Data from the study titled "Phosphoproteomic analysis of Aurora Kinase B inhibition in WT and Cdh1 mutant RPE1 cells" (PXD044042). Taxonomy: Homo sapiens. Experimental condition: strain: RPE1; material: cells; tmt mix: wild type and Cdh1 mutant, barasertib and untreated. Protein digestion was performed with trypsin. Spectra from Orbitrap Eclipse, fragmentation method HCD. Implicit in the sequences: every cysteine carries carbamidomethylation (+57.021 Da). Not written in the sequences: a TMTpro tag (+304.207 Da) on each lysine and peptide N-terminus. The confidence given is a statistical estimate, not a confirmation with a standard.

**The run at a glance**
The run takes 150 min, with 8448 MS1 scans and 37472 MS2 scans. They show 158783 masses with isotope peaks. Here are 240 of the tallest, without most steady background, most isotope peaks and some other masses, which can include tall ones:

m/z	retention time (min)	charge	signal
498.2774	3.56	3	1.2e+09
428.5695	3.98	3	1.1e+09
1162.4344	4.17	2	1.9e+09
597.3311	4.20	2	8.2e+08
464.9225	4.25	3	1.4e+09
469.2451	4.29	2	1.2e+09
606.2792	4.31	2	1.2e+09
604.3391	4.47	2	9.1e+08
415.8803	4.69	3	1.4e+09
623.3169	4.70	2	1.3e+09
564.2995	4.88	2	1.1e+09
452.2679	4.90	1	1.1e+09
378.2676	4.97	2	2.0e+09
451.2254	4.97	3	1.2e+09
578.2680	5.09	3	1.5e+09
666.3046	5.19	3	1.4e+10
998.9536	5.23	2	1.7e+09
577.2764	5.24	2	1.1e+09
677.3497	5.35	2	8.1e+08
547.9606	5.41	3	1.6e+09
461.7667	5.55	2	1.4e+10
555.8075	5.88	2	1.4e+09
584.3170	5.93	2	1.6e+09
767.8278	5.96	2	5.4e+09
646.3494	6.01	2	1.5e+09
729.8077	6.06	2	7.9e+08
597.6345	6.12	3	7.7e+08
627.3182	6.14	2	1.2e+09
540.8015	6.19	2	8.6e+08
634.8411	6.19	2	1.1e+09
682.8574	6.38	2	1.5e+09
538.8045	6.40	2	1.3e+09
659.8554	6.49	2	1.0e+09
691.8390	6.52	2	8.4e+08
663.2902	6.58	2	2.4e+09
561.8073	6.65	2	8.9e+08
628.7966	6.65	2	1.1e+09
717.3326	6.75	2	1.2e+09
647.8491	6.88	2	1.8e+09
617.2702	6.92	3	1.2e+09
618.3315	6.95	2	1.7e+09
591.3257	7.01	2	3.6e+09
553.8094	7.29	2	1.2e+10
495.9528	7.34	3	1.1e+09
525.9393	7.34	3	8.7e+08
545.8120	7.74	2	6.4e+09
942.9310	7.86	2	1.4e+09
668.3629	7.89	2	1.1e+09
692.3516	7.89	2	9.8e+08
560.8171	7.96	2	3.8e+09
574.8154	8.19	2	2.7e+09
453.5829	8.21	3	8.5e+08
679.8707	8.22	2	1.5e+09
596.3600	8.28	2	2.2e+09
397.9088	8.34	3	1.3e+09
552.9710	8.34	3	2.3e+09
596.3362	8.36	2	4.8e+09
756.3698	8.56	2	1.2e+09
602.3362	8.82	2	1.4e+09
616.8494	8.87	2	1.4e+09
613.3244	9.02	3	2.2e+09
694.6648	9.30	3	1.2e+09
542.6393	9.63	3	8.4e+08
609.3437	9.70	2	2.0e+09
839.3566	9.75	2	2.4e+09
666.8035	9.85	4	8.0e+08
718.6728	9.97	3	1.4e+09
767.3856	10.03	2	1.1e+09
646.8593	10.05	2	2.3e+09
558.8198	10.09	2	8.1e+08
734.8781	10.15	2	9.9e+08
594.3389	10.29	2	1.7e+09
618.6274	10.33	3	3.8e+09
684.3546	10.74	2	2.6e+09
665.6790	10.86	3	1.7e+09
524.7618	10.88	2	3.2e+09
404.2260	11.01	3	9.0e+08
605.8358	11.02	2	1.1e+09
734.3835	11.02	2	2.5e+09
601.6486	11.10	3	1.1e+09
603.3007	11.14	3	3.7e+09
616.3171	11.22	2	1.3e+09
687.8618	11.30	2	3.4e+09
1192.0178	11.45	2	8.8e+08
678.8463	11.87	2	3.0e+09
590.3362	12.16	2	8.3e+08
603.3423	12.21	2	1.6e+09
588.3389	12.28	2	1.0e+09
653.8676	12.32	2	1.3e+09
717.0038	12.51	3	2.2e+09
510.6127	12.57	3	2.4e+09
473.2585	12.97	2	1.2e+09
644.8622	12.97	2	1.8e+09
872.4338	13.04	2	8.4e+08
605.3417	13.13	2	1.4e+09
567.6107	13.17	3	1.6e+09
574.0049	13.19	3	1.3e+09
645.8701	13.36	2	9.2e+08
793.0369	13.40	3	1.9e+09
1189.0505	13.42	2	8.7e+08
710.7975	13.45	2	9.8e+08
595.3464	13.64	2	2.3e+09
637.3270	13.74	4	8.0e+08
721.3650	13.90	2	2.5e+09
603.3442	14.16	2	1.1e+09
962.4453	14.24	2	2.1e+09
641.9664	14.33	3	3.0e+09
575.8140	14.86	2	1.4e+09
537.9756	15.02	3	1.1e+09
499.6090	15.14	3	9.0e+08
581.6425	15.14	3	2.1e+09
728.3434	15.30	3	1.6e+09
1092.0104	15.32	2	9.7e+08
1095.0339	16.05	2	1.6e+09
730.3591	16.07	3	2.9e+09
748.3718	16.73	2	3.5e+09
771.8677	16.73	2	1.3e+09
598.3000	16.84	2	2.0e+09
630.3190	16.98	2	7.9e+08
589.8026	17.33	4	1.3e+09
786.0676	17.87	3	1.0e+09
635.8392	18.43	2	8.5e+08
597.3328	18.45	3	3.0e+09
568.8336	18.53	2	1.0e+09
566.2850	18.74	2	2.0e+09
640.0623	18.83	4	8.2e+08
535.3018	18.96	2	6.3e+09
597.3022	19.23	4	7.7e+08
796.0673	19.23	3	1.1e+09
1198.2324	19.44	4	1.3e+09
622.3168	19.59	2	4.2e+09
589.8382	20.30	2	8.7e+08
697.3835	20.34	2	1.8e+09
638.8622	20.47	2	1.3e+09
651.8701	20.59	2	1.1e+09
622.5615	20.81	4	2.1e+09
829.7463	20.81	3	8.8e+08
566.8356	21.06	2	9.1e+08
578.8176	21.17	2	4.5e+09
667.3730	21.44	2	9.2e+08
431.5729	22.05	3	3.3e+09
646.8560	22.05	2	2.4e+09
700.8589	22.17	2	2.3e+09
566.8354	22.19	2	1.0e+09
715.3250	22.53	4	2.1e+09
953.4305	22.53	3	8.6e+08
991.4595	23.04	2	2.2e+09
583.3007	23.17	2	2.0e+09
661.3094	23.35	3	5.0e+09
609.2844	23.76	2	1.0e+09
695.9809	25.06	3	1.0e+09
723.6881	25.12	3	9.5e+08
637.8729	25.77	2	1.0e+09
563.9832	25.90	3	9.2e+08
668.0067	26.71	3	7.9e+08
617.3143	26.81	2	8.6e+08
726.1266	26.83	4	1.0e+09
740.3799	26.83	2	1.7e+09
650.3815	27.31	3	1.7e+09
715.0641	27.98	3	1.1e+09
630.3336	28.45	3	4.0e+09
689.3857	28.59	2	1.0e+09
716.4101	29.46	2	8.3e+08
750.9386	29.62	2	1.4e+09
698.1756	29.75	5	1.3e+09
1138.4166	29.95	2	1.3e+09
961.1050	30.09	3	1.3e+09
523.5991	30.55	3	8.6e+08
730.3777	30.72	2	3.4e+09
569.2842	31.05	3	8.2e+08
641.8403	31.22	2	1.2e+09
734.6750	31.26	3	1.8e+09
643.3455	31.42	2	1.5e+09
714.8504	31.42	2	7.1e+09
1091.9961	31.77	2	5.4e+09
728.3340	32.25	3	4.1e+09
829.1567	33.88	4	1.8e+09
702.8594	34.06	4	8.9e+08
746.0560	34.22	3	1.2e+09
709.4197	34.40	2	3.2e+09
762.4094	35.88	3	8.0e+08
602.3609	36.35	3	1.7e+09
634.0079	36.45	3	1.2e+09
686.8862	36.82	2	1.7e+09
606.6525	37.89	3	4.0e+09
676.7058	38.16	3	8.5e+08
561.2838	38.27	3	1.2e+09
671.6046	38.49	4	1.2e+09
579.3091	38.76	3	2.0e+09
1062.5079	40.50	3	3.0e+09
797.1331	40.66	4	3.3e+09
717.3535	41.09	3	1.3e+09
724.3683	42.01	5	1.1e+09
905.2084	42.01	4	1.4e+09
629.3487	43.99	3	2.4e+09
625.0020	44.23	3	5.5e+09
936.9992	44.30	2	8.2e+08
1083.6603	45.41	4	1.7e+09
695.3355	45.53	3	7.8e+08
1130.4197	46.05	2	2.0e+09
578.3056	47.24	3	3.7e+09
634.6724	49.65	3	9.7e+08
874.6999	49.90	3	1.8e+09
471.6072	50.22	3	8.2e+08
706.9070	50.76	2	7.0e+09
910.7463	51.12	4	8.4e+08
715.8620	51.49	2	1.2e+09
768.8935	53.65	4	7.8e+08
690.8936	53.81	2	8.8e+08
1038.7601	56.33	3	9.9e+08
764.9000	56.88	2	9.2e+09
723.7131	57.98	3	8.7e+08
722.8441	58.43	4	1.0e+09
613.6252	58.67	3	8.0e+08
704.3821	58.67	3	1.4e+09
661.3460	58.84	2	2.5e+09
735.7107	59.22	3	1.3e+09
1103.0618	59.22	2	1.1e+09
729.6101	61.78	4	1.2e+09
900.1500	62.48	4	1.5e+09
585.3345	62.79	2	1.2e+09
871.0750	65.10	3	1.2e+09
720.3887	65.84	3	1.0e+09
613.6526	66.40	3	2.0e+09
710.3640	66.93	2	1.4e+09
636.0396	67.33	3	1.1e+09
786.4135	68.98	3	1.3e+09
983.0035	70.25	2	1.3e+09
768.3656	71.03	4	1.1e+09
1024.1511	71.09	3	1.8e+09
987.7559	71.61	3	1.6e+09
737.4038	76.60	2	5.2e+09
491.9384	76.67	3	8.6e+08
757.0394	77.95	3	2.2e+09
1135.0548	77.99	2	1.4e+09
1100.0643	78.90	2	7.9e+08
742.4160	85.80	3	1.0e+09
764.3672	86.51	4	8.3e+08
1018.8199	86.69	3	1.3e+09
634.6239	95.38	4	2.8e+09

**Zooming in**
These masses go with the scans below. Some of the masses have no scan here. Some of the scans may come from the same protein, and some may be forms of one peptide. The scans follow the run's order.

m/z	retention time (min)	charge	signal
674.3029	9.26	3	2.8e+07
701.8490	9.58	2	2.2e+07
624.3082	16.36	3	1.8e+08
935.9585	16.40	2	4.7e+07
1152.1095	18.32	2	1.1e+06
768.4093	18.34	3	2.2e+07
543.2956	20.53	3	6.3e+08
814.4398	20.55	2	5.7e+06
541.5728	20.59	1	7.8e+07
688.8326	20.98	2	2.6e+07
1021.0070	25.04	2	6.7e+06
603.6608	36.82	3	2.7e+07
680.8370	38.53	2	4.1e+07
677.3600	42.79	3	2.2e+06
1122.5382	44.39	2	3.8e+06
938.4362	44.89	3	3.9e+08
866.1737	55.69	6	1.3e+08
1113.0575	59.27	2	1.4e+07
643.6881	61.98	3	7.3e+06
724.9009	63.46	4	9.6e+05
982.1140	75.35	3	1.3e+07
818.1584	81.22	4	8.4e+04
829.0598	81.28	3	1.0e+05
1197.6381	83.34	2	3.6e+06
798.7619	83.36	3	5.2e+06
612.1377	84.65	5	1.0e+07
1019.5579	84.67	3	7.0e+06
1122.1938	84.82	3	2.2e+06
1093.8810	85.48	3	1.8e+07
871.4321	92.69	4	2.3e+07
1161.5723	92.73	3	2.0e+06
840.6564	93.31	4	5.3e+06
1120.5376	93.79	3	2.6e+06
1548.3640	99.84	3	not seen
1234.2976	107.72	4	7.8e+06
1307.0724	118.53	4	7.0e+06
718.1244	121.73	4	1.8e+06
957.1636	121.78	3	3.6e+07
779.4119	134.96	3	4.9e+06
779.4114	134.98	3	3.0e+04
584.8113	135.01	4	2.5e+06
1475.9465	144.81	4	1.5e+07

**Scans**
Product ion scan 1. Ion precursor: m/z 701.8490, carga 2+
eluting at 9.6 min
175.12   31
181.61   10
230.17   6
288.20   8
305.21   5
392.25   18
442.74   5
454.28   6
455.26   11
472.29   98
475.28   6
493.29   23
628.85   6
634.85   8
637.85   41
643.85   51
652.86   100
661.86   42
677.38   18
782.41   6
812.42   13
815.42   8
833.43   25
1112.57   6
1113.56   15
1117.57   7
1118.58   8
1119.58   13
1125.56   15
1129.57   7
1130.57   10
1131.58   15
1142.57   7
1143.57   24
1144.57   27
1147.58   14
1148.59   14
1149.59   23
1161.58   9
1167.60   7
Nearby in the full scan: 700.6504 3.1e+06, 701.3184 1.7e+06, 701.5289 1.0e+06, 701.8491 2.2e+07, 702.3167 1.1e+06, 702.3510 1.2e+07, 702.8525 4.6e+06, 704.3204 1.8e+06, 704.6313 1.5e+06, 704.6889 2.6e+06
Matched peaks:
  175.12 y1
  288.20 y2
  305.21 intact tag
  392.25 b1
  454.28 y4-H2O
  455.26 y4-NH3
  472.29 y4
  475.28 b2-H2O
  493.29 b2
  652.86 prec-H3PO4(2+)
  677.38 b4
  812.42 y8-H3PO4
  833.43 b6-H3PO4
Ranked matches:
1. STPSSS[Phospho]PSLR (90%)
2. STPSS[Phospho]SPSLR (5%)
From: Protein Aster-A (GRAMD1A, Q96CP6)

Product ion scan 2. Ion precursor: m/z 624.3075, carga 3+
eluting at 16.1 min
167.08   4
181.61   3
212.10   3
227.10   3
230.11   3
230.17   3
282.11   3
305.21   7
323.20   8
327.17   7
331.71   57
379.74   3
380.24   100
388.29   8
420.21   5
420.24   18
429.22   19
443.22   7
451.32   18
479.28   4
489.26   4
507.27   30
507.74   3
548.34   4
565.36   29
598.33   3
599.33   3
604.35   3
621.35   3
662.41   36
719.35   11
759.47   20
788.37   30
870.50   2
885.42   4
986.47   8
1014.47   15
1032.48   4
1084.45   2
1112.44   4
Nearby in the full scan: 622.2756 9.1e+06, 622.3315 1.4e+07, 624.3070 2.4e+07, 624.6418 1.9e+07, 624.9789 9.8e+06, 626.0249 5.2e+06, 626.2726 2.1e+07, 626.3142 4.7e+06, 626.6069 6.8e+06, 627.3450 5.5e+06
Matched peaks:
  212.10 PN internal
  227.10 PE internal
  305.21 intact tag
  323.20 y3-NH3(2+)
  331.71 y3(2+)
  380.24 y4(2+)
  420.24 b1
  451.32 y1
  479.28 a2
  489.26 b2-H2O
  507.27 b2
  548.34 y2-NH3
  565.36 y2
  662.41 y3
  719.35 b4
  759.47 y4
  788.37 b5-H3PO4
  870.50 y5-H2O
  885.42 b6-H3PO4
  1014.47 b7-H3PO4
  1084.45 a7
  1112.44 b7
Ranked matches:
1. DSPDS[Phospho]PEPPNK (99%)
From: Integrator complex subunit 13 (INTS13, Q9NVM9)

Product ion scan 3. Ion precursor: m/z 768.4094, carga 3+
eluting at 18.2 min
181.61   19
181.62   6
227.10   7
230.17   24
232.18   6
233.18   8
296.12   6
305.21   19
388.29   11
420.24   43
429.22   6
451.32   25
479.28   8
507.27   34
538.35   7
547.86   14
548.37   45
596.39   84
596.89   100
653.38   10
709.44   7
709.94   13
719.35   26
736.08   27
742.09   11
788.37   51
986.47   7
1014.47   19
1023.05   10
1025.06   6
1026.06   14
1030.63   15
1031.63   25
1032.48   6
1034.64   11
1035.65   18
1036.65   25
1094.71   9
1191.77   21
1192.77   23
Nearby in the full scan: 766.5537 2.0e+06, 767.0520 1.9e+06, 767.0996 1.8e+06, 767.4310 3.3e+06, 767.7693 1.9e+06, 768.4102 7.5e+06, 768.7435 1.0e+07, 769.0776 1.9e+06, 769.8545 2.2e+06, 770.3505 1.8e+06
Against scan 2, this peptide measures about 432.31 Da heavier. Shared peaks include that scan's b1, b2, b4 and y1. Shifted by that mass, divided by the ion's charge: that scan's y3 to 1094.71 (y4 here), y3(2+) to 547.86 (y4(2+) here), y4 to 1191.77 (y5 here), y4(2+) to 596.39 (y5(2+) here).
Matched peaks:
  227.10 PE internal
  305.21 intact tag
  420.24 b1
  451.32 y1
  479.28 a2
  507.27 b2
  547.86 y4(2+)
  596.39 y5(2+)
  596.89 y5(2+) isotope
  709.44 y7(2+)
  719.35 b4
  788.37 b5-H3PO4
  1014.47 b7-H3PO4
  1094.71 y4
  1191.77 y5
  1192.77 y5 isotope
Ranked matches:
1. DSPDS[Phospho]PEPPNKK (99%)
From: Integrator complex subunit 13 (INTS13, Q9NVM9)

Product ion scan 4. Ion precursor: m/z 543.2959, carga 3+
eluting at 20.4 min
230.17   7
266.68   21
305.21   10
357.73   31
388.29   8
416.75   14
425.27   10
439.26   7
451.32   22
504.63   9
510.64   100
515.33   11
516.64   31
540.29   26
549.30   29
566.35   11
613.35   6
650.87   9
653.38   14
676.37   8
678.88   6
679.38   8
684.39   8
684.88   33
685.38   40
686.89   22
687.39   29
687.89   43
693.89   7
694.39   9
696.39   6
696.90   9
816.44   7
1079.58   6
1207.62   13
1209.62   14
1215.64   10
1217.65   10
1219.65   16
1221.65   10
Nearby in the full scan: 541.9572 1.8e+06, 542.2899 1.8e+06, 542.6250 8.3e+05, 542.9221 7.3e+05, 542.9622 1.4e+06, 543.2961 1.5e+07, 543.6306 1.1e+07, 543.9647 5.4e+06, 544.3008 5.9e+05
Matched peaks:
  266.68 b2(2+)
  305.21 intact tag
  357.73 b4-H3PO4(2+)
  439.26 b5-H3PO4(2+)
  451.32 y1
  510.64 prec-H3PO4(3+)
  515.33 b2-NH3
  540.29 b7-H3PO4(2+)
  566.35 y2
  653.38 y3
  816.44 y4
  1079.58 b7-H3PO4
Ranked matches:
1. ARLS[Phospho]YSDK (99%)
From: Protein kinase C delta type (PRKCD, Q05655)

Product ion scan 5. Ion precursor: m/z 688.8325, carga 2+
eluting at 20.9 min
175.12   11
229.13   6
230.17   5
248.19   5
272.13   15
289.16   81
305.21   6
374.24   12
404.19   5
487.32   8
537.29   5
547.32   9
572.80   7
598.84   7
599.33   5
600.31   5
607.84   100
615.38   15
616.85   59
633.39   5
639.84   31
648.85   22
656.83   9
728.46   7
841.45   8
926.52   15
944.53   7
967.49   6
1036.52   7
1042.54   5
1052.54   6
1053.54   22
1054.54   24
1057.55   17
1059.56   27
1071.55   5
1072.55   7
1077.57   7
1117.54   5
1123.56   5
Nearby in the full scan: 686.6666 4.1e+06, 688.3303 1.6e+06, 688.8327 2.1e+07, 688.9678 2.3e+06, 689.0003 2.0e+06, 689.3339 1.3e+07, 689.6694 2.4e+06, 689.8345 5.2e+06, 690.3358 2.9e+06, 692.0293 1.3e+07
Matched peaks:
  175.12 y1
  272.13 y2-NH3
  289.16 y2
  305.21 intact tag
  404.19 y3
  487.32 b2-H3PO4
  600.31 y5-CH4SO
  615.38 b3-H3PO4
  639.84 prec-H3PO4(2+)
  656.83 prec-CH4SO(2+)
  728.46 b4-H3PO4
  841.45 y7-CH4SO
Ranked matches:
1. S[Phospho]LQLM[Oxidation]DNR (99%)
From: Dedicator of cytokinesis protein 5 (DOCK5, Q9H7D0)

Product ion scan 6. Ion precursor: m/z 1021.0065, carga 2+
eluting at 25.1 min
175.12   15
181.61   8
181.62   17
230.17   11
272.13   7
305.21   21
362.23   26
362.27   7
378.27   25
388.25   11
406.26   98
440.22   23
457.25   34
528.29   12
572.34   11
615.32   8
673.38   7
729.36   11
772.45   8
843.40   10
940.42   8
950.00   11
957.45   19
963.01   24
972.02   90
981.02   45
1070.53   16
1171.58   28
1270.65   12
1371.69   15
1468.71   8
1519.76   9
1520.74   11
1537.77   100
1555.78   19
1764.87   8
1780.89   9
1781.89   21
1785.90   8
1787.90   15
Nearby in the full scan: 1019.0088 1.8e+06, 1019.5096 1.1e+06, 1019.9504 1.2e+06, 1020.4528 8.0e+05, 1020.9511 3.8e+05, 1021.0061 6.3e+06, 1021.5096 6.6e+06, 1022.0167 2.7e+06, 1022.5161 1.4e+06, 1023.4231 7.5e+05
Matched peaks:
  175.12 y1
  272.13 y2-NH3
  305.21 intact tag
  378.27 a1
  406.26 b1
  440.22 y4-NH3
  457.25 y4
  528.29 y5
  572.34 b3-H3PO4
  615.32 y6
  673.38 b4-H3PO4
  729.36 y7
  772.45 b5-H3PO4
  843.40 y8
  940.42 y9-NH3
  957.45 y9
  972.02 prec-H3PO4(2+)
  1070.53 y10
  1171.58 y11
  1270.65 y12
  1371.69 y13
  1537.77 y15-H3PO4
Ranked matches:
1. TPS[Phospho]TVTLNNNSAPANR (85%)
2. T[Phospho]PSTVTLNNNSAPANR (10%)
From: Kinase D-interacting substrate of 220 kDa (KIDINS220, Q9ULH0)

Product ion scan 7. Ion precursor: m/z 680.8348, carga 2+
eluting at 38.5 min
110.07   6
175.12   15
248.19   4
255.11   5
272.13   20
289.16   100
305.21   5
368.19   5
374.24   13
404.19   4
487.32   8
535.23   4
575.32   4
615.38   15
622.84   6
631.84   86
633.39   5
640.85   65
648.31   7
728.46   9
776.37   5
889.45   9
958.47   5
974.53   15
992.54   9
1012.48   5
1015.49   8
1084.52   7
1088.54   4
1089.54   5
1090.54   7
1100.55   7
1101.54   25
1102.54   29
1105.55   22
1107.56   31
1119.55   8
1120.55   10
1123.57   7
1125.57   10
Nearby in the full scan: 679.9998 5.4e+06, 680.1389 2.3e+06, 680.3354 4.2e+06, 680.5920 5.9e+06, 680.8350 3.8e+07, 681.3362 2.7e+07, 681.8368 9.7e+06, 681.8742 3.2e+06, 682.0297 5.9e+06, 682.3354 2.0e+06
Against scan 5, the neutral mass is about 16.00 Da lighter. The peaks in common include that scan's y1, y2 and y3.
Matched peaks:
  175.12 y1
  272.13 y2-NH3
  289.16 y2
  305.21 intact tag
  404.19 y3
  487.32 b2-H3PO4
  535.23 y4
  615.38 b3-H3PO4
  631.84 prec-H3PO4(2+)
  648.31 y5
  728.46 b4-H3PO4
  776.37 y6
  889.45 y7
  974.53 b6-H3PO4
Ranked matches:
1. S[Phospho]LQLMDNR (99%)
From: Dedicator of cytokinesis protein 5 (DOCK5, Q9H7D0)

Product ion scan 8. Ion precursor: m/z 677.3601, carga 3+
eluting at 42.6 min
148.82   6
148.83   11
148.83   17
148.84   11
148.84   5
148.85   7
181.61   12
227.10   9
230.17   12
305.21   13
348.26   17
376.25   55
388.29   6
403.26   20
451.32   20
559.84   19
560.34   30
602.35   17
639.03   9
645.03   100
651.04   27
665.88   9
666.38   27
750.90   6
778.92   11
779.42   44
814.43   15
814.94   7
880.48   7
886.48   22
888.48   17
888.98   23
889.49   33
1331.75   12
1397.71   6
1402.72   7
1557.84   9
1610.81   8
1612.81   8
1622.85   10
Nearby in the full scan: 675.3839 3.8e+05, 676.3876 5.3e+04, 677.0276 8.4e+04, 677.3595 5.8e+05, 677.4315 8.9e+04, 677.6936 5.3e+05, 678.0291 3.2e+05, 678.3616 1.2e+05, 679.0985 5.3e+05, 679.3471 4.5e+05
Matched peaks:
  305.21 intact tag
  348.26 a1
  376.25 b1
  403.26 y4(2+)
  451.32 y1
  559.84 y7-H3PO4(2+)
  602.35 b3
  665.88 y9-H3PO4(2+)
  778.92 y11-H3PO4(2+)
  814.43 b5
Ranked matches:
1. APEPDLMS[Phospho]PTRK (90%)
From: Dedicator of cytokinesis protein 5 (DOCK5, Q9H7D0)

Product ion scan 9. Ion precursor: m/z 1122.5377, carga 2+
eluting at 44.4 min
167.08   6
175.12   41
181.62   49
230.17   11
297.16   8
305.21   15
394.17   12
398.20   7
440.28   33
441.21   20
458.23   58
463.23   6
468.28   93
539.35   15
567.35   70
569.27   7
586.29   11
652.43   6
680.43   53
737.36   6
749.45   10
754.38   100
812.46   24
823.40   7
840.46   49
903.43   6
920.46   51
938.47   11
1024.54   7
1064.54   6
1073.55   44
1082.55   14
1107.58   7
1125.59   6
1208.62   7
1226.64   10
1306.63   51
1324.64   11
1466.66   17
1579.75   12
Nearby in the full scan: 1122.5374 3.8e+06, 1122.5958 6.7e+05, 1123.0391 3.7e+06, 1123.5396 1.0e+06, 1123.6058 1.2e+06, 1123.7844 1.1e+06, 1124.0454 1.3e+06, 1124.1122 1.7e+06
Matched peaks:
  175.12 y1
  297.16 PAQ internal
  305.21 intact tag
  440.28 a1
  441.21 y4-NH3
  458.23 y4
  468.28 b1
  539.35 a2
  567.35 b2
  569.27 y5-NH3
  586.29 y5
  652.43 a3
  680.43 b3
  737.36 y7-NH3
  754.38 y7
  812.46 a4
  823.40 y8-H3PO4
  840.46 b4
  920.46 y9-H3PO4
  1024.54 b6
  1073.55 prec-H3PO4(2+)
  1107.58 b7-H2O
  1125.59 b7
  1208.62 b8-H2O
  1226.64 b8
  1306.63 y13-H3PO4
  1466.66 y14-H3PO4
  1579.75 y15-H3PO4
Ranked matches:
1. YVLCPSTTPS[Phospho]PAQPADR (98%)
From: Tyrosine-protein kinase receptor UFO (AXL, P30530)

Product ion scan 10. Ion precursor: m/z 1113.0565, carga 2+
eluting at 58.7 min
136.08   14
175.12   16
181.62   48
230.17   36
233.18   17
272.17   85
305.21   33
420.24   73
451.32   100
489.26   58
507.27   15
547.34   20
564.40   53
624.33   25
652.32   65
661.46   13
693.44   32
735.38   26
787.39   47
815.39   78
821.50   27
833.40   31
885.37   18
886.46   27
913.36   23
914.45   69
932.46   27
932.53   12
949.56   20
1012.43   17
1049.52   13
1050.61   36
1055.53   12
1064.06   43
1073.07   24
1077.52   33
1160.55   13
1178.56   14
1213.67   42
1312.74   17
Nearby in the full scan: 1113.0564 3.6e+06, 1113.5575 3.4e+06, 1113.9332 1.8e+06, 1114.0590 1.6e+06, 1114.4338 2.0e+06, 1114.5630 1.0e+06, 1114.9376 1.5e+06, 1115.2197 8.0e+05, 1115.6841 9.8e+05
Matched peaks:
  136.08 imm. Y
  305.21 intact tag
  420.24 b1
  451.32 y1
  489.26 b2-H3PO4
  564.40 y2
  652.32 b3-H3PO4
  693.44 y3
  815.39 b4-H3PO4
  821.50 y4
  885.37 a4
  913.36 b4
  914.45 b5-H3PO4
  932.53 y5-NH3
  949.56 y5
  1012.43 b5
  1050.61 y6
  1064.06 prec-H3PO4(2+)
  1077.52 b6-H3PO4
  1178.56 b7-H3PO4
  1213.67 y7
  1312.74 y8
Ranked matches:
1. DS[Phospho]YYVYTQQELK (99%)
From: Dedicator of cytokinesis protein 5 (DOCK5, Q9H7D0)

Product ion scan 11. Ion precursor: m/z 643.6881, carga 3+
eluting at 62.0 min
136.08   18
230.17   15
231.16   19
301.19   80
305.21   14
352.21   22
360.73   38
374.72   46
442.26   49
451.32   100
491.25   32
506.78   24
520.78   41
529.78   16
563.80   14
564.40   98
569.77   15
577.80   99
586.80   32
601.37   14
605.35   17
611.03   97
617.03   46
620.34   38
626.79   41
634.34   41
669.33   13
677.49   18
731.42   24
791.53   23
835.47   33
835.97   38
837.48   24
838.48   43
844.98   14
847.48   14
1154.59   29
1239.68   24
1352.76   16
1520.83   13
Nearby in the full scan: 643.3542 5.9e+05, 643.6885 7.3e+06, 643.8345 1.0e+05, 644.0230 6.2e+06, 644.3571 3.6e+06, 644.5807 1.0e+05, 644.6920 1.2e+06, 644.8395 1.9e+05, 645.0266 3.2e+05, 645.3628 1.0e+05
Matched peaks:
  136.08 imm. Y
  231.16 b1(2+)
  301.19 b3-H3PO4(2+)
  305.21 intact tag
  374.72 b4-H3PO4(2+)
  451.32 y1
  520.78 b6-H3PO4(2+)
  564.40 y2
  569.77 b6(2+)
  577.80 b7-H3PO4(2+)
  601.37 b3-H3PO4
  611.03 prec-H3PO4(3+)
  626.79 b7(2+)
  634.34 b8-H3PO4(2+)
  677.49 y3
  791.53 y4
  1154.59 b7-H3PO4
Ranked matches:
1. RAS[Phospho]FYENIIK (99%)
From: Dedicator of cytokinesis protein 5 (DOCK5, Q9H7D0)

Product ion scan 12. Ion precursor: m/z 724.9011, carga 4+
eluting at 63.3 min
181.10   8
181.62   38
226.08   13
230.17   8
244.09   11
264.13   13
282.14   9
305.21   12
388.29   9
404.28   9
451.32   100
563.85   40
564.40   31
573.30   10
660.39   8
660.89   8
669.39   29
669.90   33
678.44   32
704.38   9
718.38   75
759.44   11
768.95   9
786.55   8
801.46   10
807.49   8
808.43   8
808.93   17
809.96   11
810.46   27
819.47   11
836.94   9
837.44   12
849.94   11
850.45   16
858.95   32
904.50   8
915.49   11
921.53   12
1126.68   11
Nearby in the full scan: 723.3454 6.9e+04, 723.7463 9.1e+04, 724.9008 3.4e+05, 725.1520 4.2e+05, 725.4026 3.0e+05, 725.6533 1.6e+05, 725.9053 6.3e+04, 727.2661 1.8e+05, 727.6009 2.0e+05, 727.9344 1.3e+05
Matched peaks:
  226.08 NE-H2O internal
  244.09 NE internal
  305.21 intact tag
  404.28 b1
  451.32 y1
  563.85 b8-H3PO4(2+)
  564.40 y2
  669.39 b10-H3PO4(2+)
  669.90 b10-H3PO4(2+) isotope
  678.44 y3
  718.38 b10(2+)
  786.55 b4
  807.49 y4
  808.43 b12-H2O(2+)
  858.95 b13-H2O(2+)
  904.50 y5-NH3
  915.49 b14-H2O(2+)
  921.53 y5
  1126.68 b8-H3PO4
Ranked matches:
1. VILRPSSS[Phospho]PNPTTIQNENLK (65%)
2. VILRPSS[Phospho]SPNPTTIQNENLK (15%)
3. VILRPS[Phospho]SSPNPTTIQNENLK (10%)
From: Kinase D-interacting substrate of 220 kDa (KIDINS220, Q9ULH0)

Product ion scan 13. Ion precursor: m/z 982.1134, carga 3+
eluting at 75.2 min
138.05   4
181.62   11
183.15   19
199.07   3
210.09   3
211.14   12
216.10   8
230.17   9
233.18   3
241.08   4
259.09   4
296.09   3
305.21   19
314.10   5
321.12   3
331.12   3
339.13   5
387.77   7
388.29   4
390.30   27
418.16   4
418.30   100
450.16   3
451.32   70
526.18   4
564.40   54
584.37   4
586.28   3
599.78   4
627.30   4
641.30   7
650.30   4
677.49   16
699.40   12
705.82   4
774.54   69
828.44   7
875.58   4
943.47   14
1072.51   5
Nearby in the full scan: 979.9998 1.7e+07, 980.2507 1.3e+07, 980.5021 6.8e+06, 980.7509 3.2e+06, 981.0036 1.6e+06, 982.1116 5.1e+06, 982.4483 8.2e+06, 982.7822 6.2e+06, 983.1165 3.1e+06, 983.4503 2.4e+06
Matched peaks:
  183.15 PL-CO internal
  211.14 PL internal
  216.10 NT internal
  241.08 EE-H2O internal
  259.09 EE internal
  305.21 intact tag
  331.12 DNT internal
  387.77 y4(2+)
  390.30 a1
  418.30 b1
  451.32 y1
  564.40 y2
  584.37 b3-H3PO4
  677.49 y3
  699.40 b4-H3PO4
  774.54 y4
  828.44 b5-H3PO4
  875.58 y5
  943.47 b6-H3PO4
  1072.51 b7-H3PO4
Ranked matches:
1. LPS[Phospho]DEDESGTEES[Phospho]DNTPLLK (55%)
2. LPS[Phospho]DEDES[Phospho]GTEESDNTPLLK (25%)
3. LPS[Phospho]DEDESGT[Phospho]EESDNTPLLK (15%)
From: Kinase D-interacting substrate of 220 kDa (KIDINS220, Q9ULH0)

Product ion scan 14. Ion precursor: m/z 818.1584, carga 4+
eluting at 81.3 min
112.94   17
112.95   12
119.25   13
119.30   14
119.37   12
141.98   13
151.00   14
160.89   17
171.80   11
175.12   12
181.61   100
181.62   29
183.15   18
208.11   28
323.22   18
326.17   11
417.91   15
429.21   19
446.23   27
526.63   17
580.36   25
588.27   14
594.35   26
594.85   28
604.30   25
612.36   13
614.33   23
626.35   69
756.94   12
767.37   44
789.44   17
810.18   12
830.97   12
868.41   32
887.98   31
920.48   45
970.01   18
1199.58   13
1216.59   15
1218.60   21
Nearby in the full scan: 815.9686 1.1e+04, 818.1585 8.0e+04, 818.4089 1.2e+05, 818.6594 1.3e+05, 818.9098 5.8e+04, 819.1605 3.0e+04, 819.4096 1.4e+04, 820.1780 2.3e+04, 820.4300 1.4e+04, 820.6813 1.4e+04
Matched peaks: none
Ranked matches: unknown

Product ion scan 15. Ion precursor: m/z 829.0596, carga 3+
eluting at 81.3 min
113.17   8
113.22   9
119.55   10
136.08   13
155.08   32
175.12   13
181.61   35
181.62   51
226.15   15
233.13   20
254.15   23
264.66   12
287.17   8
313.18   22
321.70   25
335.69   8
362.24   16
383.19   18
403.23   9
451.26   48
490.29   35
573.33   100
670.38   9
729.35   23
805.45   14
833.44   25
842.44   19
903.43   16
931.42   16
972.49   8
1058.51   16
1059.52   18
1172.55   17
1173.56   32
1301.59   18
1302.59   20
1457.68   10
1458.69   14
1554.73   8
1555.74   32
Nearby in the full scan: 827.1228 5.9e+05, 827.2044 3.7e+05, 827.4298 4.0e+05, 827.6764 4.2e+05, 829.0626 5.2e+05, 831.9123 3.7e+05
Matched peaks:
  136.08 imm. Y
  155.08 PG internal
  175.12 y1
  254.15 PGV internal
  362.24 b1
  383.19 PGVE internal
  451.26 y3
  490.29 b2
  573.33 b3-H3PO4
  670.38 b4-H3PO4
  729.35 y5
  833.44 b5-H3PO4
  842.44 y6
  903.43 a5
  931.42 b5
  1058.51 y8
  1059.52 y8 isotope
  1172.55 y9
  1301.59 y10
  1302.59 y10 isotope
  1457.68 y12
  1458.69 y12 isotope
  1554.73 y13
Ranked matches:
1. GQT[Phospho]PYPGVENSEIYDYLR (99%)
From: Tyrosine-protein kinase receptor UFO (AXL, P30530)

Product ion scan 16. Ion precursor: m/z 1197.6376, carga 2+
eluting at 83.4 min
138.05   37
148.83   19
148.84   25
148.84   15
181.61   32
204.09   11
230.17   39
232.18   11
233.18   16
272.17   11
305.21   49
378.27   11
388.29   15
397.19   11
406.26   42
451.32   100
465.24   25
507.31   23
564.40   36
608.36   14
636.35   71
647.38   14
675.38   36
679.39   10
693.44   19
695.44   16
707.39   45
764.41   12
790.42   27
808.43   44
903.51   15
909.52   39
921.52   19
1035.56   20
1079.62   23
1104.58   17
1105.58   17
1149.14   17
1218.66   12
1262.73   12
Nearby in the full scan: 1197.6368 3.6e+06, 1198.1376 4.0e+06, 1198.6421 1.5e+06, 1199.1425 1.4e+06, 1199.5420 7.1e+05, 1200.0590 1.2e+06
Matched peaks:
  305.21 intact tag
  378.27 a1
  406.26 b1
  451.32 y1
  507.31 b2
  564.40 y2
  608.36 a3
  636.35 b3
  679.39 a4
  693.44 y3
  707.39 b4
  790.42 b5-H2O
  808.43 b5
  903.51 b6-H2O
  909.52 y5
  921.52 b6
  1035.56 b7
  1079.62 y7
  1104.58 b8-H3PO4
  1105.58 b8-H3PO4 isotope
Ranked matches:
1. TTEATLNS[Phospho]LGISEELK (99%)
From: Tyrosine-protein kinase receptor UFO (AXL, P30530)

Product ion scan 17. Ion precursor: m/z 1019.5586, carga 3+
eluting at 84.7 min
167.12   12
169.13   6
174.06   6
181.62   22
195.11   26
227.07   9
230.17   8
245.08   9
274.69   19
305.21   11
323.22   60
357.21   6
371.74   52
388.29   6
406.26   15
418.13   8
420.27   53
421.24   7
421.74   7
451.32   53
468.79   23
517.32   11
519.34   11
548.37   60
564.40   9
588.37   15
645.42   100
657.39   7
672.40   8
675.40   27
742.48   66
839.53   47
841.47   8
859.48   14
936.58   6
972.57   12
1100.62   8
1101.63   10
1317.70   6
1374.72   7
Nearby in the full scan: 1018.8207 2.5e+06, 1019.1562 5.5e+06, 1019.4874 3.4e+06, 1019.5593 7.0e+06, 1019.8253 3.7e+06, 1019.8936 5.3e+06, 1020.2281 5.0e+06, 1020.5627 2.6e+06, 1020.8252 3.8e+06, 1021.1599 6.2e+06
Matched peaks:
  167.12 PP-CO internal
  195.11 PP internal
  274.69 y2(2+)
  305.21 intact tag
  323.22 y3(2+)
  357.21 IAAT internal
  371.74 y4(2+)
  406.26 b1
  420.27 y5(2+)
  451.32 y1
  468.79 y6(2+)
  517.32 y7(2+)
  519.34 b2
  548.37 y2
  588.37 b3-H2O
  645.42 y3
  657.39 y10-NH3(2+)
  675.40 b4-H3PO4
  742.48 y4
  839.53 y5
  859.48 b6-H3PO4
  936.58 y6
  972.57 b7-H3PO4
  1100.62 b8-H3PO4
  1101.63 b8-H3PO4 isotope
Ranked matches:
1. TLSS[Phospho]PSLQTDGIAATPVPPPPPPK (55%)
2. TLS[Phospho]SPSLQTDGIAATPVPPPPPPK (35%)
From: Dedicator of cytokinesis protein 5 (DOCK5, Q9H7D0)

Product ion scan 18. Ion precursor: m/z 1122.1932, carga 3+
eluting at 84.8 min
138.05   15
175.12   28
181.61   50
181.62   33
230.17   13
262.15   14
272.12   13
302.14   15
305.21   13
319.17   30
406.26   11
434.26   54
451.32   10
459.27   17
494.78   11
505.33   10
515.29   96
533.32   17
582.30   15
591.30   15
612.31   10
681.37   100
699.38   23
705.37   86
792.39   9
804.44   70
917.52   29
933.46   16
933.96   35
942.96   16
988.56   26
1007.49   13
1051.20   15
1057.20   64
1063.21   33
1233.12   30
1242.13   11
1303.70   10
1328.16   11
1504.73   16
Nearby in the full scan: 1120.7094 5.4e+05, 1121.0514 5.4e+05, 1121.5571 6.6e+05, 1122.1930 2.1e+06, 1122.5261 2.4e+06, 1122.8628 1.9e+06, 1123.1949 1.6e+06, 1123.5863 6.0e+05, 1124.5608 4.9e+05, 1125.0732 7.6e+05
Matched peaks:
  175.12 y1
  262.15 y2
  272.12 VGD internal
  302.14 y3-NH3
  305.21 intact tag
  319.17 y3
  406.26 a1
  434.26 b1
  505.33 a2
  515.29 y5
  533.32 b2
  591.30 y11-H3PO4(2+)
  681.37 y7-H3PO4
  705.37 b4
  804.44 b5
  917.52 b6
  988.56 b7
  1303.70 b10
Ranked matches:
1. EVGDVIALSDITS[Phospho]SGAADRSQEPS[Phospho]PVGSR (30%)
2. EVGDVIALSDITSS[Phospho]GAADRSQEPS[Phospho]PVGSR (25%)
3. EVGDVIALSDIT[Phospho]SSGAADRSQEPS[Phospho]PVGSR (15%)
From: Protein Aster-A (GRAMD1A, Q96CP6), if the peptide is right

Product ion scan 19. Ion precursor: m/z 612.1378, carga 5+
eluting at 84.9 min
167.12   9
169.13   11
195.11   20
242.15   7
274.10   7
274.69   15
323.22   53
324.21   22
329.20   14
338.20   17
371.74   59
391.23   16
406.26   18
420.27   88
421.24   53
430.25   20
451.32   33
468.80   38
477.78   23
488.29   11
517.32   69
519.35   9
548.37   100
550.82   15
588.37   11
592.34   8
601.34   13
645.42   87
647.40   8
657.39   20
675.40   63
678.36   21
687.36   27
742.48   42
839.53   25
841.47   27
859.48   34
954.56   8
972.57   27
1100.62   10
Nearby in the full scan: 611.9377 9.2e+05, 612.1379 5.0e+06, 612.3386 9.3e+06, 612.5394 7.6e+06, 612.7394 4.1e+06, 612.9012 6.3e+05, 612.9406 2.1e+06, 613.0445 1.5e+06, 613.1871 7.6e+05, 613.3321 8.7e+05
Matched peaks:
  167.12 PP-CO internal
  195.11 PP internal
  242.15 LQ internal
  274.10 TDG internal
  274.69 y2(2+)
  323.22 y3(2+)
  371.74 y4(2+)
  391.23 PVPP internal
  406.26 b1
  420.27 y5(2+)
  451.32 y1
  468.80 y6(2+)
  488.29 PVPPP internal
  517.32 y7(2+)
  519.35 b2
  548.37 y2
  588.37 b3-H2O
  645.42 y3
  657.39 y10-NH3(2+)
  675.40 b4-H3PO4
  742.48 y4
  839.53 y5
  859.48 b6-H3PO4
  972.57 b7-H3PO4
  1100.62 b8-H3PO4
Ranked matches:
1. TLSS[Phospho]PSLQTDGIAATPVPPPPPPK (60%)
2. TLS[Phospho]SPSLQTDGIAATPVPPPPPPK (40%)
From: Dedicator of cytokinesis protein 5 (DOCK5, Q9H7D0)

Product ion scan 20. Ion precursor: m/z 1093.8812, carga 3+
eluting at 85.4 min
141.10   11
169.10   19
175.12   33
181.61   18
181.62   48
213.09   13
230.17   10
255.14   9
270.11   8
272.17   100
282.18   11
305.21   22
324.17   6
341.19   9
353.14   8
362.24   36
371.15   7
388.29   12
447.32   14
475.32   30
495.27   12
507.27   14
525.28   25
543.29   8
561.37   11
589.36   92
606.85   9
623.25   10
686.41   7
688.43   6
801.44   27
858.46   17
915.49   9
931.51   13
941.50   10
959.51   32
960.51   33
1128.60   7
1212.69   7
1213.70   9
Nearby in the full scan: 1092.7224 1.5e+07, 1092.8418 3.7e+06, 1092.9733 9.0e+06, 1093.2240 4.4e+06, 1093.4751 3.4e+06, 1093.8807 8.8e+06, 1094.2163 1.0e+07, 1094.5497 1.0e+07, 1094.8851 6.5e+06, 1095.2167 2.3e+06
Matched peaks:
  141.10 PA-CO internal
  169.10 PA internal
  175.12 y1
  213.09 PD internal
  255.14 y2-NH3
  270.11 PDG internal
  272.17 y2
  282.18 PAL internal
  305.21 intact tag
  341.19 y3-H3PO4
  362.24 b1
  371.15 PDGT internal
  447.32 a2
  475.32 b2
  525.28 y5-H3PO4
  561.37 a3
  589.36 b3
  606.85 y9-H3PO4(2+)
  623.25 y5
  686.41 b4
  688.43 PASK internal
  801.44 b5
  858.46 b6
  931.51 a7
  941.50 b7-H2O
  959.51 b7
  960.51 b7 isotope
  1212.69 y9-H3PO4
  1213.70 y9-H3PO4 isotope
Ranked matches:
1. GLNPDGTPALSTLGGFS[Phospho]PASKPSS[Phospho]PR (60%)
2. GLNPDGTPALS[Phospho]TLGGFSPASKPSS[Phospho]PR (15%)
3. GLNPDGTPALST[Phospho]LGGFSPASKPSS[Phospho]PR (5%)
From: Cyclin-L1 (CCNL1, Q9UK58)

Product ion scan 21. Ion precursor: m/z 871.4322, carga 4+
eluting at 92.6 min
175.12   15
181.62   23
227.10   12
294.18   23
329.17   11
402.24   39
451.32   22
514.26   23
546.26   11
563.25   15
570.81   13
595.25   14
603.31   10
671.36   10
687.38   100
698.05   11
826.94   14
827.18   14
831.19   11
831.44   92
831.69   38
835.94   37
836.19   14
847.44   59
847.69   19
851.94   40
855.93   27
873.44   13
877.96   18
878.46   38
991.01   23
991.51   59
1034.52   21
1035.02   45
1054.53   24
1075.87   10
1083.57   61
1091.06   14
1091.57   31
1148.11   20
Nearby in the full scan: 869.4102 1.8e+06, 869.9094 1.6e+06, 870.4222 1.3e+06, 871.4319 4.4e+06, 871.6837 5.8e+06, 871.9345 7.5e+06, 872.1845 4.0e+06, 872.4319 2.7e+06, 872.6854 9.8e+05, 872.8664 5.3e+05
Matched peaks:
  175.12 y1
  294.18 b3-H3PO4(2+)
  402.24 y4
  514.26 y5-NH3
  546.26 b7-H3PO4(2+)
  595.25 b7(2+)
  687.38 y7
  873.44 y9
  877.96 y17(2+)
  878.46 y17(2+) isotope
  991.01 y19(2+)
  1034.52 y20(2+)
  1035.02 y20(2+) isotope
  1083.57 y11
  1091.06 y21(2+)
  1091.57 y21(2+) isotope
Ranked matches:
1. RGS[Phospho]M[Oxidation]NNELLSPEFGPVRDPLADGVEGLGR (90%)
From: Membrane-associated phosphatidylinositol transfer protein 1 (PITPNM1, O00562)

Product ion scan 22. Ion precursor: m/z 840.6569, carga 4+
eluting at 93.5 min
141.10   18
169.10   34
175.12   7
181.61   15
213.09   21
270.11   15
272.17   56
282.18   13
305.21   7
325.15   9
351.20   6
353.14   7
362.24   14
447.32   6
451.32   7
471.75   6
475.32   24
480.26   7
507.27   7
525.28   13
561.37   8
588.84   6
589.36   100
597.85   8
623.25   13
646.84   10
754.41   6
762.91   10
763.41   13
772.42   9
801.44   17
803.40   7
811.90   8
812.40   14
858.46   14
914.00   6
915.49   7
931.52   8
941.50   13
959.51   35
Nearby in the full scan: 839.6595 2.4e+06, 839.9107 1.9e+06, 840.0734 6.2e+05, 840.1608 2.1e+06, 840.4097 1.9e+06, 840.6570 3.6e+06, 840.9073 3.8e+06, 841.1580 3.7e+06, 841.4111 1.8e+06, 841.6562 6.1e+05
Matched peaks:
  141.10 PA-CO internal
  169.10 PA internal
  175.12 y1
  213.09 PD internal
  270.11 PDG internal
  272.17 y2
  282.18 PAL internal
  305.21 intact tag
  362.24 b1
  447.32 a2
  475.32 b2
  525.28 y5-H3PO4
  561.37 a3
  589.36 b3
  623.25 y5
  646.84 y9-H3PO4(2+)
  801.44 b5
  858.46 b6
  931.52 a7
  941.50 b7-H2O
  959.51 b7
Ranked matches:
1. GLNPDGTPALSTLGGFS[Phospho]PAS[Phospho]KPSS[Phospho]PR (50%)
2. GLNPDGTPALS[Phospho]TLGGFSPAS[Phospho]KPSS[Phospho]PR (10%)
3. GLNPDGTPALST[Phospho]LGGFSPAS[Phospho]KPSS[Phospho]PR (5%)
4. GLNPDGTPALS[Phospho]TLGGFS[Phospho]PASKPSS[Phospho]PR (5%)
From: Cyclin-L1 (CCNL1, Q9UK58), if the peptide is right

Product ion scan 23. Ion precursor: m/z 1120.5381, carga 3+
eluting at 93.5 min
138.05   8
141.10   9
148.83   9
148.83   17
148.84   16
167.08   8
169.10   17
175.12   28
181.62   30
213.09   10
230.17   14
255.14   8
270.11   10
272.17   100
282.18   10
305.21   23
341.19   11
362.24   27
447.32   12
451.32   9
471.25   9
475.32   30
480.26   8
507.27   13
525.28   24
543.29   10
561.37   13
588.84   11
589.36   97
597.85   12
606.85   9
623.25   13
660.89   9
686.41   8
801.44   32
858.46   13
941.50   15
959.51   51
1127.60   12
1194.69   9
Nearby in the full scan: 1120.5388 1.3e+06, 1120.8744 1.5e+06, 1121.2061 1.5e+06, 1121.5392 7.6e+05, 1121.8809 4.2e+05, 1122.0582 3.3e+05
Matched peaks:
  141.10 PA-CO internal
  169.10 PA internal
  175.12 y1
  213.09 PD internal
  255.14 y2-NH3
  270.11 PDG internal
  272.17 y2
  282.18 PAL internal
  305.21 intact tag
  341.19 y3-H3PO4
  362.24 b1
  447.32 a2
  475.32 b2
  525.28 y5-H3PO4
  561.37 a3
  589.36 b3
  606.85 y9-H3PO4(2+)
  623.25 y5
  686.41 b4
  801.44 b5
  858.46 b6
  941.50 b7-H2O
  959.51 b7
  1127.60 b9
Ranked matches:
1. GLNPDGTPALS[Phospho]TLGGFS[Phospho]PASKPSS[Phospho]PR (55%)
2. GLNPDGTPALST[Phospho]LGGFS[Phospho]PASKPSS[Phospho]PR (30%)
3. GLNPDGTPALS[Phospho]T[Phospho]LGGFSPASKPSS[Phospho]PR (5%)
From: Cyclin-L1 (CCNL1, Q9UK58)

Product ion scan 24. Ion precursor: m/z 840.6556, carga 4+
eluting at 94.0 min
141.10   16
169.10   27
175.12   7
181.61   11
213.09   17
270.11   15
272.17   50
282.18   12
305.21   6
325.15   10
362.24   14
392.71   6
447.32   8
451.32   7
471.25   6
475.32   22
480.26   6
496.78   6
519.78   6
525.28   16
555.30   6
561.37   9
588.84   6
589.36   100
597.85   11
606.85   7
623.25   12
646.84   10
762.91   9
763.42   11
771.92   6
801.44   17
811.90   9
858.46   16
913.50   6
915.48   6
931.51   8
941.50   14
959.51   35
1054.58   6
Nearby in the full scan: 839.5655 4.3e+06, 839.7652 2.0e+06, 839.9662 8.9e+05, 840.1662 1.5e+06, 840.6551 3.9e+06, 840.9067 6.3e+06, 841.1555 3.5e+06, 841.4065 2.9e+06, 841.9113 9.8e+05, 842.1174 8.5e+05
Matched peaks:
  141.10 PA-CO internal
  169.10 PA internal
  175.12 y1
  213.09 PD internal
  270.11 PDG internal
  272.17 y2
  282.18 PAL internal
  305.21 intact tag
  362.24 b1
  447.32 a2
  475.32 b2
  525.28 y5-H3PO4
  561.37 a3
  589.36 b3
  606.85 y9-H3PO4(2+)
  623.25 y5
  646.84 y9-H2O(2+)
  801.44 b5
  858.46 b6
  941.50 b7-H3PO4
Ranked matches:
1. GLNPDGT[Phospho]PALSTLGGFS[Phospho]PASKPSS[Phospho]PR (20%)
2. GLNPDGTPALS[Phospho]TLGGFS[Phospho]PASKPSS[Phospho]PR (20%)
3. GLNPDGTPALSTLGGFS[Phospho]PAS[Phospho]KPSS[Phospho]PR (10%)
4. GLNPDGTPALST[Phospho]LGGFS[Phospho]PASKPSS[Phospho]PR (10%)
From: Cyclin-L1 (CCNL1, Q9UK58), if the peptide is right

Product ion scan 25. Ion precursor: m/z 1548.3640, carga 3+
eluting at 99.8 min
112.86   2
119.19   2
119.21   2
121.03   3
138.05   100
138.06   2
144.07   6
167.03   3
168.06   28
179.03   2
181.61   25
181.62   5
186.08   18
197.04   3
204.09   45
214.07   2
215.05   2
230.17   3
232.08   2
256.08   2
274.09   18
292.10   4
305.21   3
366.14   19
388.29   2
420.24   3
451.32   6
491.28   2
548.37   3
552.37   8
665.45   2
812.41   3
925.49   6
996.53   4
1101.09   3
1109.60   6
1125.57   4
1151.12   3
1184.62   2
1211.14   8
Matched peaks:
  138.05 ox HexNAc fragment
  144.07 ox HexNAc fragment
  168.06 ox HexNAc-2H2O
  186.08 ox HexNAc-H2O
  204.09 ox HexNAc
  274.09 ox NeuAc-H2O
  292.10 ox NeuAc
  305.21 intact tag
  366.14 ox HexHexNAc
  420.24 b1
  451.32 y1
  491.28 b2
  552.37 y2
  665.45 y3
  812.41 b5
  925.49 b6
  996.53 b7
  1109.60 Y0(2+)
  1125.57 b8
  1211.14 Y1(2+)
Ranked matches:
1. DASSFLAEWQNITK plus an N-glycan near 2425 Da; its composition is open (90%)
From: Amino acid transporter heavy chain SLC3A2 (SLC3A2, P08195)

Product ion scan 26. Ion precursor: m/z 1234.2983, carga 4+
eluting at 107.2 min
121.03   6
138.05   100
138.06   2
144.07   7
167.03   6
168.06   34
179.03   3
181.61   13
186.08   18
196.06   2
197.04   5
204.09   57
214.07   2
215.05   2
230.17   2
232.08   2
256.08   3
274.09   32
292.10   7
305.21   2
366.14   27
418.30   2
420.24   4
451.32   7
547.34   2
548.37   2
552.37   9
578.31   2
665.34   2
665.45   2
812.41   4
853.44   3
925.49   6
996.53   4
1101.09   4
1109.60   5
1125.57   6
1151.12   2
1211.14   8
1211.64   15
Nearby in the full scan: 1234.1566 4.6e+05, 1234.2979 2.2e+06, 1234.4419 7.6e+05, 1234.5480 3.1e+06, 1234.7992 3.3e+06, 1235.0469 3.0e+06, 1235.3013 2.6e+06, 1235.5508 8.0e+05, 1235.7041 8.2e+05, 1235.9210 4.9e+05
Matched peaks:
  138.05 ox HexNAc fragment
  144.07 ox HexNAc fragment
  168.06 ox HexNAc-2H2O
  186.08 ox HexNAc-H2O
  204.09 ox HexNAc
  274.09 ox NeuAc-H2O
  292.10 ox NeuAc
  305.21 intact tag
  366.14 ox HexHexNAc
  420.24 b1
  451.32 y1
  552.37 y2
  578.31 b3
  665.34 b4
  665.45 y3
  812.41 b5
  925.49 b6
  996.53 b7
  1109.60 Y0(2+)
  1125.57 b8
  1211.14 Y1(2+)
  1211.64 Y1(2+) isotope
Ranked matches:
1. DASSFLAEWQNITK, glycosylated (about 2716 Da of glycan, composition uncertain) (90%)
From: Amino acid transporter heavy chain SLC3A2 (SLC3A2, P08195)

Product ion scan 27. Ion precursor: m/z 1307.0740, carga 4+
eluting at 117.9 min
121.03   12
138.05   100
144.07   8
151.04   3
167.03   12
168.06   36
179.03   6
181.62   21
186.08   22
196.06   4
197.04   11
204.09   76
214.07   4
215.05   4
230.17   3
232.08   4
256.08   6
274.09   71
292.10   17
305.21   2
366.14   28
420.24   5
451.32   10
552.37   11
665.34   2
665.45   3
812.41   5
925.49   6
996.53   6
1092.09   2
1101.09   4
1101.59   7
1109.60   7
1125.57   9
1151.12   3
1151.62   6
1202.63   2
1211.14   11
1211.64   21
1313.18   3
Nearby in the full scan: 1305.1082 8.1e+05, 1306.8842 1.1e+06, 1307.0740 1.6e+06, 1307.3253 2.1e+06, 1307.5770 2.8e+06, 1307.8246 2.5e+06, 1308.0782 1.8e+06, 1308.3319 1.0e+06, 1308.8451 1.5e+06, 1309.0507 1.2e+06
Matched peaks:
  138.05 ox HexNAc fragment
  144.07 ox HexNAc fragment
  168.06 ox HexNAc-2H2O
  186.08 ox HexNAc-H2O
  204.09 ox HexNAc
  274.09 ox NeuAc-H2O
  292.10 ox NeuAc
  305.21 intact tag
  366.14 ox HexHexNAc
  420.24 b1
  451.32 y1
  552.37 y2
  665.34 b4
  665.45 y3
  812.41 b5
  925.49 b6
  996.53 b7
  1109.60 Y0(2+)
  1125.57 b8
  1211.14 Y1(2+)
  1211.64 Y1(2+) isotope
Ranked matches:
1. DASSFLAEWQNITK with an N-glycan of about 3007 Da, composition not settled (90%)
From: Amino acid transporter heavy chain SLC3A2 (SLC3A2, P08195)

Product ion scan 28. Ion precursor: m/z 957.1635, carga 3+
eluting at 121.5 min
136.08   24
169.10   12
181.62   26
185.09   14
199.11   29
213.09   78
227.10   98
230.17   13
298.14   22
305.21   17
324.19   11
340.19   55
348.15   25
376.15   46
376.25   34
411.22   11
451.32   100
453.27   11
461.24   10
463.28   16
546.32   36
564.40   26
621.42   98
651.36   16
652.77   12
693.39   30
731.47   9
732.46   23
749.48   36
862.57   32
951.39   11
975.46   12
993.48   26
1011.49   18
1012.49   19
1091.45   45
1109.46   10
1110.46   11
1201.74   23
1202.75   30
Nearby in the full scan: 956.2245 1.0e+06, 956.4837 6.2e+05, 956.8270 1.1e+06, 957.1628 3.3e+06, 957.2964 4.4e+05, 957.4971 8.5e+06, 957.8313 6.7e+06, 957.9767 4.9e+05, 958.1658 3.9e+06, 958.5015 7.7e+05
Matched peaks:
  136.08 imm. Y
  169.10 AP internal
  185.09 PD-CO internal
  199.11 TP internal
  213.09 PD internal
  227.10 PE internal
  298.14 APE internal
  305.21 intact tag
  340.19 PEI internal
  376.15 PDY internal
  376.25 b1
  411.22 IAPE internal
  451.32 y1
  453.27 PEIL internal
  463.28 b2
  546.32 b3-H3PO4
  564.40 y2
  621.42 y3
  693.39 b4-H3PO4
  731.47 y4-H2O
  732.46 y4-NH3
  749.48 y4
  862.57 y5
  951.39 b5
  1011.49 b7-H3PO4
  1012.49 b7-H3PO4 isotope
  1091.45 b7-H2O
  1109.46 b7
  1110.46 b7 isotope
  1201.74 y8
  1202.75 y8 isotope
Ranked matches:
1. AST[Phospho]FCGTPDYIAPEILQGLK (90%)
2. AS[Phospho]TFCGTPDYIAPEILQGLK (5%)
From: Protein kinase C delta type (PRKCD, Q05655)

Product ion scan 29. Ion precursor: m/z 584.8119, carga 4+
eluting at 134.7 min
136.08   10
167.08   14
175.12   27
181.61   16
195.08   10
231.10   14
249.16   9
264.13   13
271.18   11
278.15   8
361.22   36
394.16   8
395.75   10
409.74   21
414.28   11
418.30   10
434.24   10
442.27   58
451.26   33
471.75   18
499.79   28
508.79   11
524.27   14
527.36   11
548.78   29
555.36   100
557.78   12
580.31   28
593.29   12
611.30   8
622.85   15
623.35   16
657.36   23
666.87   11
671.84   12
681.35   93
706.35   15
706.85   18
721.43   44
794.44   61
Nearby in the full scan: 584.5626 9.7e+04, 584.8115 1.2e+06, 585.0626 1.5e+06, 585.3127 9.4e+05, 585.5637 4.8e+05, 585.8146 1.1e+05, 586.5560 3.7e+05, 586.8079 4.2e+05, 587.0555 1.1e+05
Matched peaks:
  136.08 imm. Y
  175.12 y1
  231.10 TE internal
  271.18 y2-NH3
  361.22 b4-H3PO4(2+)
  394.16 TEY internal
  409.74 b5-H3PO4(2+)
  414.28 a1
  434.24 y3-NH3
  442.27 b1
  451.26 y3
  508.79 b7-H3PO4(2+)
  524.27 PPTLD internal
  527.36 a2
  548.78 b7-H2O(2+)
  555.36 b2
  557.78 b7(2+)
  580.31 y4
  611.30 PPTLDS internal
  622.85 b9-H3PO4(2+)
  623.35 b9-H3PO4(2+) isotope
  671.84 b9(2+)
  681.35 y5
  706.35 b10-H2O(2+)
  706.85 b10-H2O(2+) isotope
  721.43 b4-H3PO4
  794.44 y6
Ranked matches:
1. HLPS[Phospho]PPTLDSIITEYLR (99%)
From: DDB1- and CUL4-associated factor 1 (DCAF1, Q9Y4B6)

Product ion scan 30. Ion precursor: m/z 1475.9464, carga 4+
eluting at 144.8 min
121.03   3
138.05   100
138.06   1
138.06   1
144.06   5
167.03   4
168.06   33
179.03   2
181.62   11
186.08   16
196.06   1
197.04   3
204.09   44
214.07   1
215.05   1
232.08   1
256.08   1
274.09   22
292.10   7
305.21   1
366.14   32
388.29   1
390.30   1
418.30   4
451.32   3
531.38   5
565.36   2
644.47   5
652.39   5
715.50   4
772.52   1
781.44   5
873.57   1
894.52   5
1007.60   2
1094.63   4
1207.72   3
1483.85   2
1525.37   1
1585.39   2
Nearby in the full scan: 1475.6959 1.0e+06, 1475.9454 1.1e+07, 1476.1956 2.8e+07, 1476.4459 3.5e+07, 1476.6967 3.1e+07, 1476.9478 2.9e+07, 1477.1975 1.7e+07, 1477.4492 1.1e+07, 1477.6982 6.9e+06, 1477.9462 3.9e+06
Matched peaks: none
Ranked matches: unassigned

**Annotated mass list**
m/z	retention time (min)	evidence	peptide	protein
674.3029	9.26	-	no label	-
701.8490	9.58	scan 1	STPSSS[Phospho]PSLR (site uncertain)	GRAMD1A
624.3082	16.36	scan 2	DSPDS[Phospho]PEPPNK	INTS13
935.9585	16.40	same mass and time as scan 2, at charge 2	DSPDS[Phospho]PEPPNK	INTS13
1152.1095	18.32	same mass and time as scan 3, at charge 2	DSPDS[Phospho]PEPPNKK	INTS13
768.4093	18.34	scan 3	DSPDS[Phospho]PEPPNKK	INTS13
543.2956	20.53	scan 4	ARLS[Phospho]YSDK	PRKCD
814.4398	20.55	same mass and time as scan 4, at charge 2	ARLS[Phospho]YSDK	PRKCD
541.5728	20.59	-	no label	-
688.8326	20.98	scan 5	S[Phospho]LQLM[Oxidation]DNR	DOCK5
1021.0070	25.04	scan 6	TPS[Phospho]TVTLNNNSAPANR (site uncertain)	KIDINS220
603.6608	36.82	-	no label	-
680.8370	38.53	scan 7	S[Phospho]LQLMDNR	DOCK5
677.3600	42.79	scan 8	APEPDLMS[Phospho]PTRK	DOCK5
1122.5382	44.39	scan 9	YVLCPSTTPS[Phospho]PAQPADR	AXL
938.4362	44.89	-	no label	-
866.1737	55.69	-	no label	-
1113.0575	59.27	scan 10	DS[Phospho]YYVYTQQELK	DOCK5
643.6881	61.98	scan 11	RAS[Phospho]FYENIIK	DOCK5
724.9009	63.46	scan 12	VILRPSSS[Phospho]PNPTTIQNENLK (site uncertain)	KIDINS220
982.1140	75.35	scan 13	LPS[Phospho]DEDESGTEES[Phospho]DNTPLLK (site uncertain)	KIDINS220
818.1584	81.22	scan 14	no label	-
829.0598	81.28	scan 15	GQT[Phospho]PYPGVENSEIYDYLR	AXL
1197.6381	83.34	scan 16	TTEATLNS[Phospho]LGISEELK	AXL
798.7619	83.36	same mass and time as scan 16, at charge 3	TTEATLNS[Phospho]LGISEELK	AXL
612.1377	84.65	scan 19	TLSS[Phospho]PSLQTDGIAATPVPPPPPPK (site uncertain)	DOCK5
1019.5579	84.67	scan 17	TLSS[Phospho]PSLQTDGIAATPVPPPPPPK (site uncertain)	DOCK5
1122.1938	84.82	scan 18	EVGDVIALSDITS[Phospho]SGAADRSQEPS[Phospho]PVGSR (only a guess)	GRAMD1A, if the peptide is right
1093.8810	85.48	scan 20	GLNPDGTPALSTLGGFS[Phospho]PASKPSS[Phospho]PR (site uncertain)	CCNL1
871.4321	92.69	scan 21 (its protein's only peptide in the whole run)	RGS[Phospho]M[Oxidation]NNELLSPEFGPVRDPLADGVEGLGR	PITPNM1 (rests on one peptide)
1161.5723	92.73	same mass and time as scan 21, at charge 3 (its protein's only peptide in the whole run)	RGS[Phospho]M[Oxidation]NNELLSPEFGPVRDPLADGVEGLGR	PITPNM1 (rests on one peptide)
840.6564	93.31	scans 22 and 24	GLNPDGTPALSTLGGFS[Phospho]PAS[Phospho]KPSS[Phospho]PR (only a guess)	CCNL1, if the peptide is right
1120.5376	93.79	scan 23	GLNPDGTPALS[Phospho]TLGGFS[Phospho]PASKPSS[Phospho]PR (site uncertain)	CCNL1
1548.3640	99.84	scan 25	DASSFLAEWQNITK carrying about 2425 Da of N-glycan of unsettled composition	SLC3A2
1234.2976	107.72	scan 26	DASSFLAEWQNITK plus an N-glycan near 2716 Da; its composition is open	SLC3A2
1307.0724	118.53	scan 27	DASSFLAEWQNITK with an N-glycan of about 3007 Da, composition not settled	SLC3A2
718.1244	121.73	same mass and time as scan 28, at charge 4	AST[Phospho]FCGTPDYIAPEILQGLK (site uncertain)	PRKCD
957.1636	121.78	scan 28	AST[Phospho]FCGTPDYIAPEILQGLK (site uncertain)	PRKCD
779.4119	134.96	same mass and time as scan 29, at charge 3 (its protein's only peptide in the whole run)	HLPS[Phospho]PPTLDSIITEYLR	DCAF1 (rests on one peptide)
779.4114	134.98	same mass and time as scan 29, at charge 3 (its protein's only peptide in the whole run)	HLPS[Phospho]PPTLDSIITEYLR	DCAF1 (rests on one peptide)
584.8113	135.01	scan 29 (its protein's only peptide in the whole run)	HLPS[Phospho]PPTLDSIITEYLR	DCAF1 (rests on one peptide)
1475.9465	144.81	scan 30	no label	-

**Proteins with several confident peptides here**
- Scans 2 and 3: 2 peptides of Integrator complex subunit 13 (INTS13, Q9NVM9). These scans cover residues 622-633 of its 706 residues.
- Scans 4 and 28: 2 peptides of Protein kinase C delta type (PRKCD, Q05655). These scans cover residues 505-524 and 642-649 of its 676 residues.
- Scans 5, 7, 8, 10, 11, 17 and 19: 5 peptides of Dedicator of cytokinesis protein 5 (DOCK5, Q9H7D0). These scans cover residues 1286-1297, 1345-1354, 1749-1760, 1766-1773 and 1800-1823 of its 1870 residues.
- Scans 6, 12 and 13: 3 peptides of Kinase D-interacting substrate of 220 kDa (KIDINS220, Q9ULH0). These scans cover residues 1519-1538, 1679-1694 and 1711-1730 of its 1771 residues.
- Scans 9, 15 and 16: 3 peptides of Tyrosine-protein kinase receptor UFO (AXL, P30530). These scans cover residues 508-523, 746-763 and 866-882 of its 894 residues.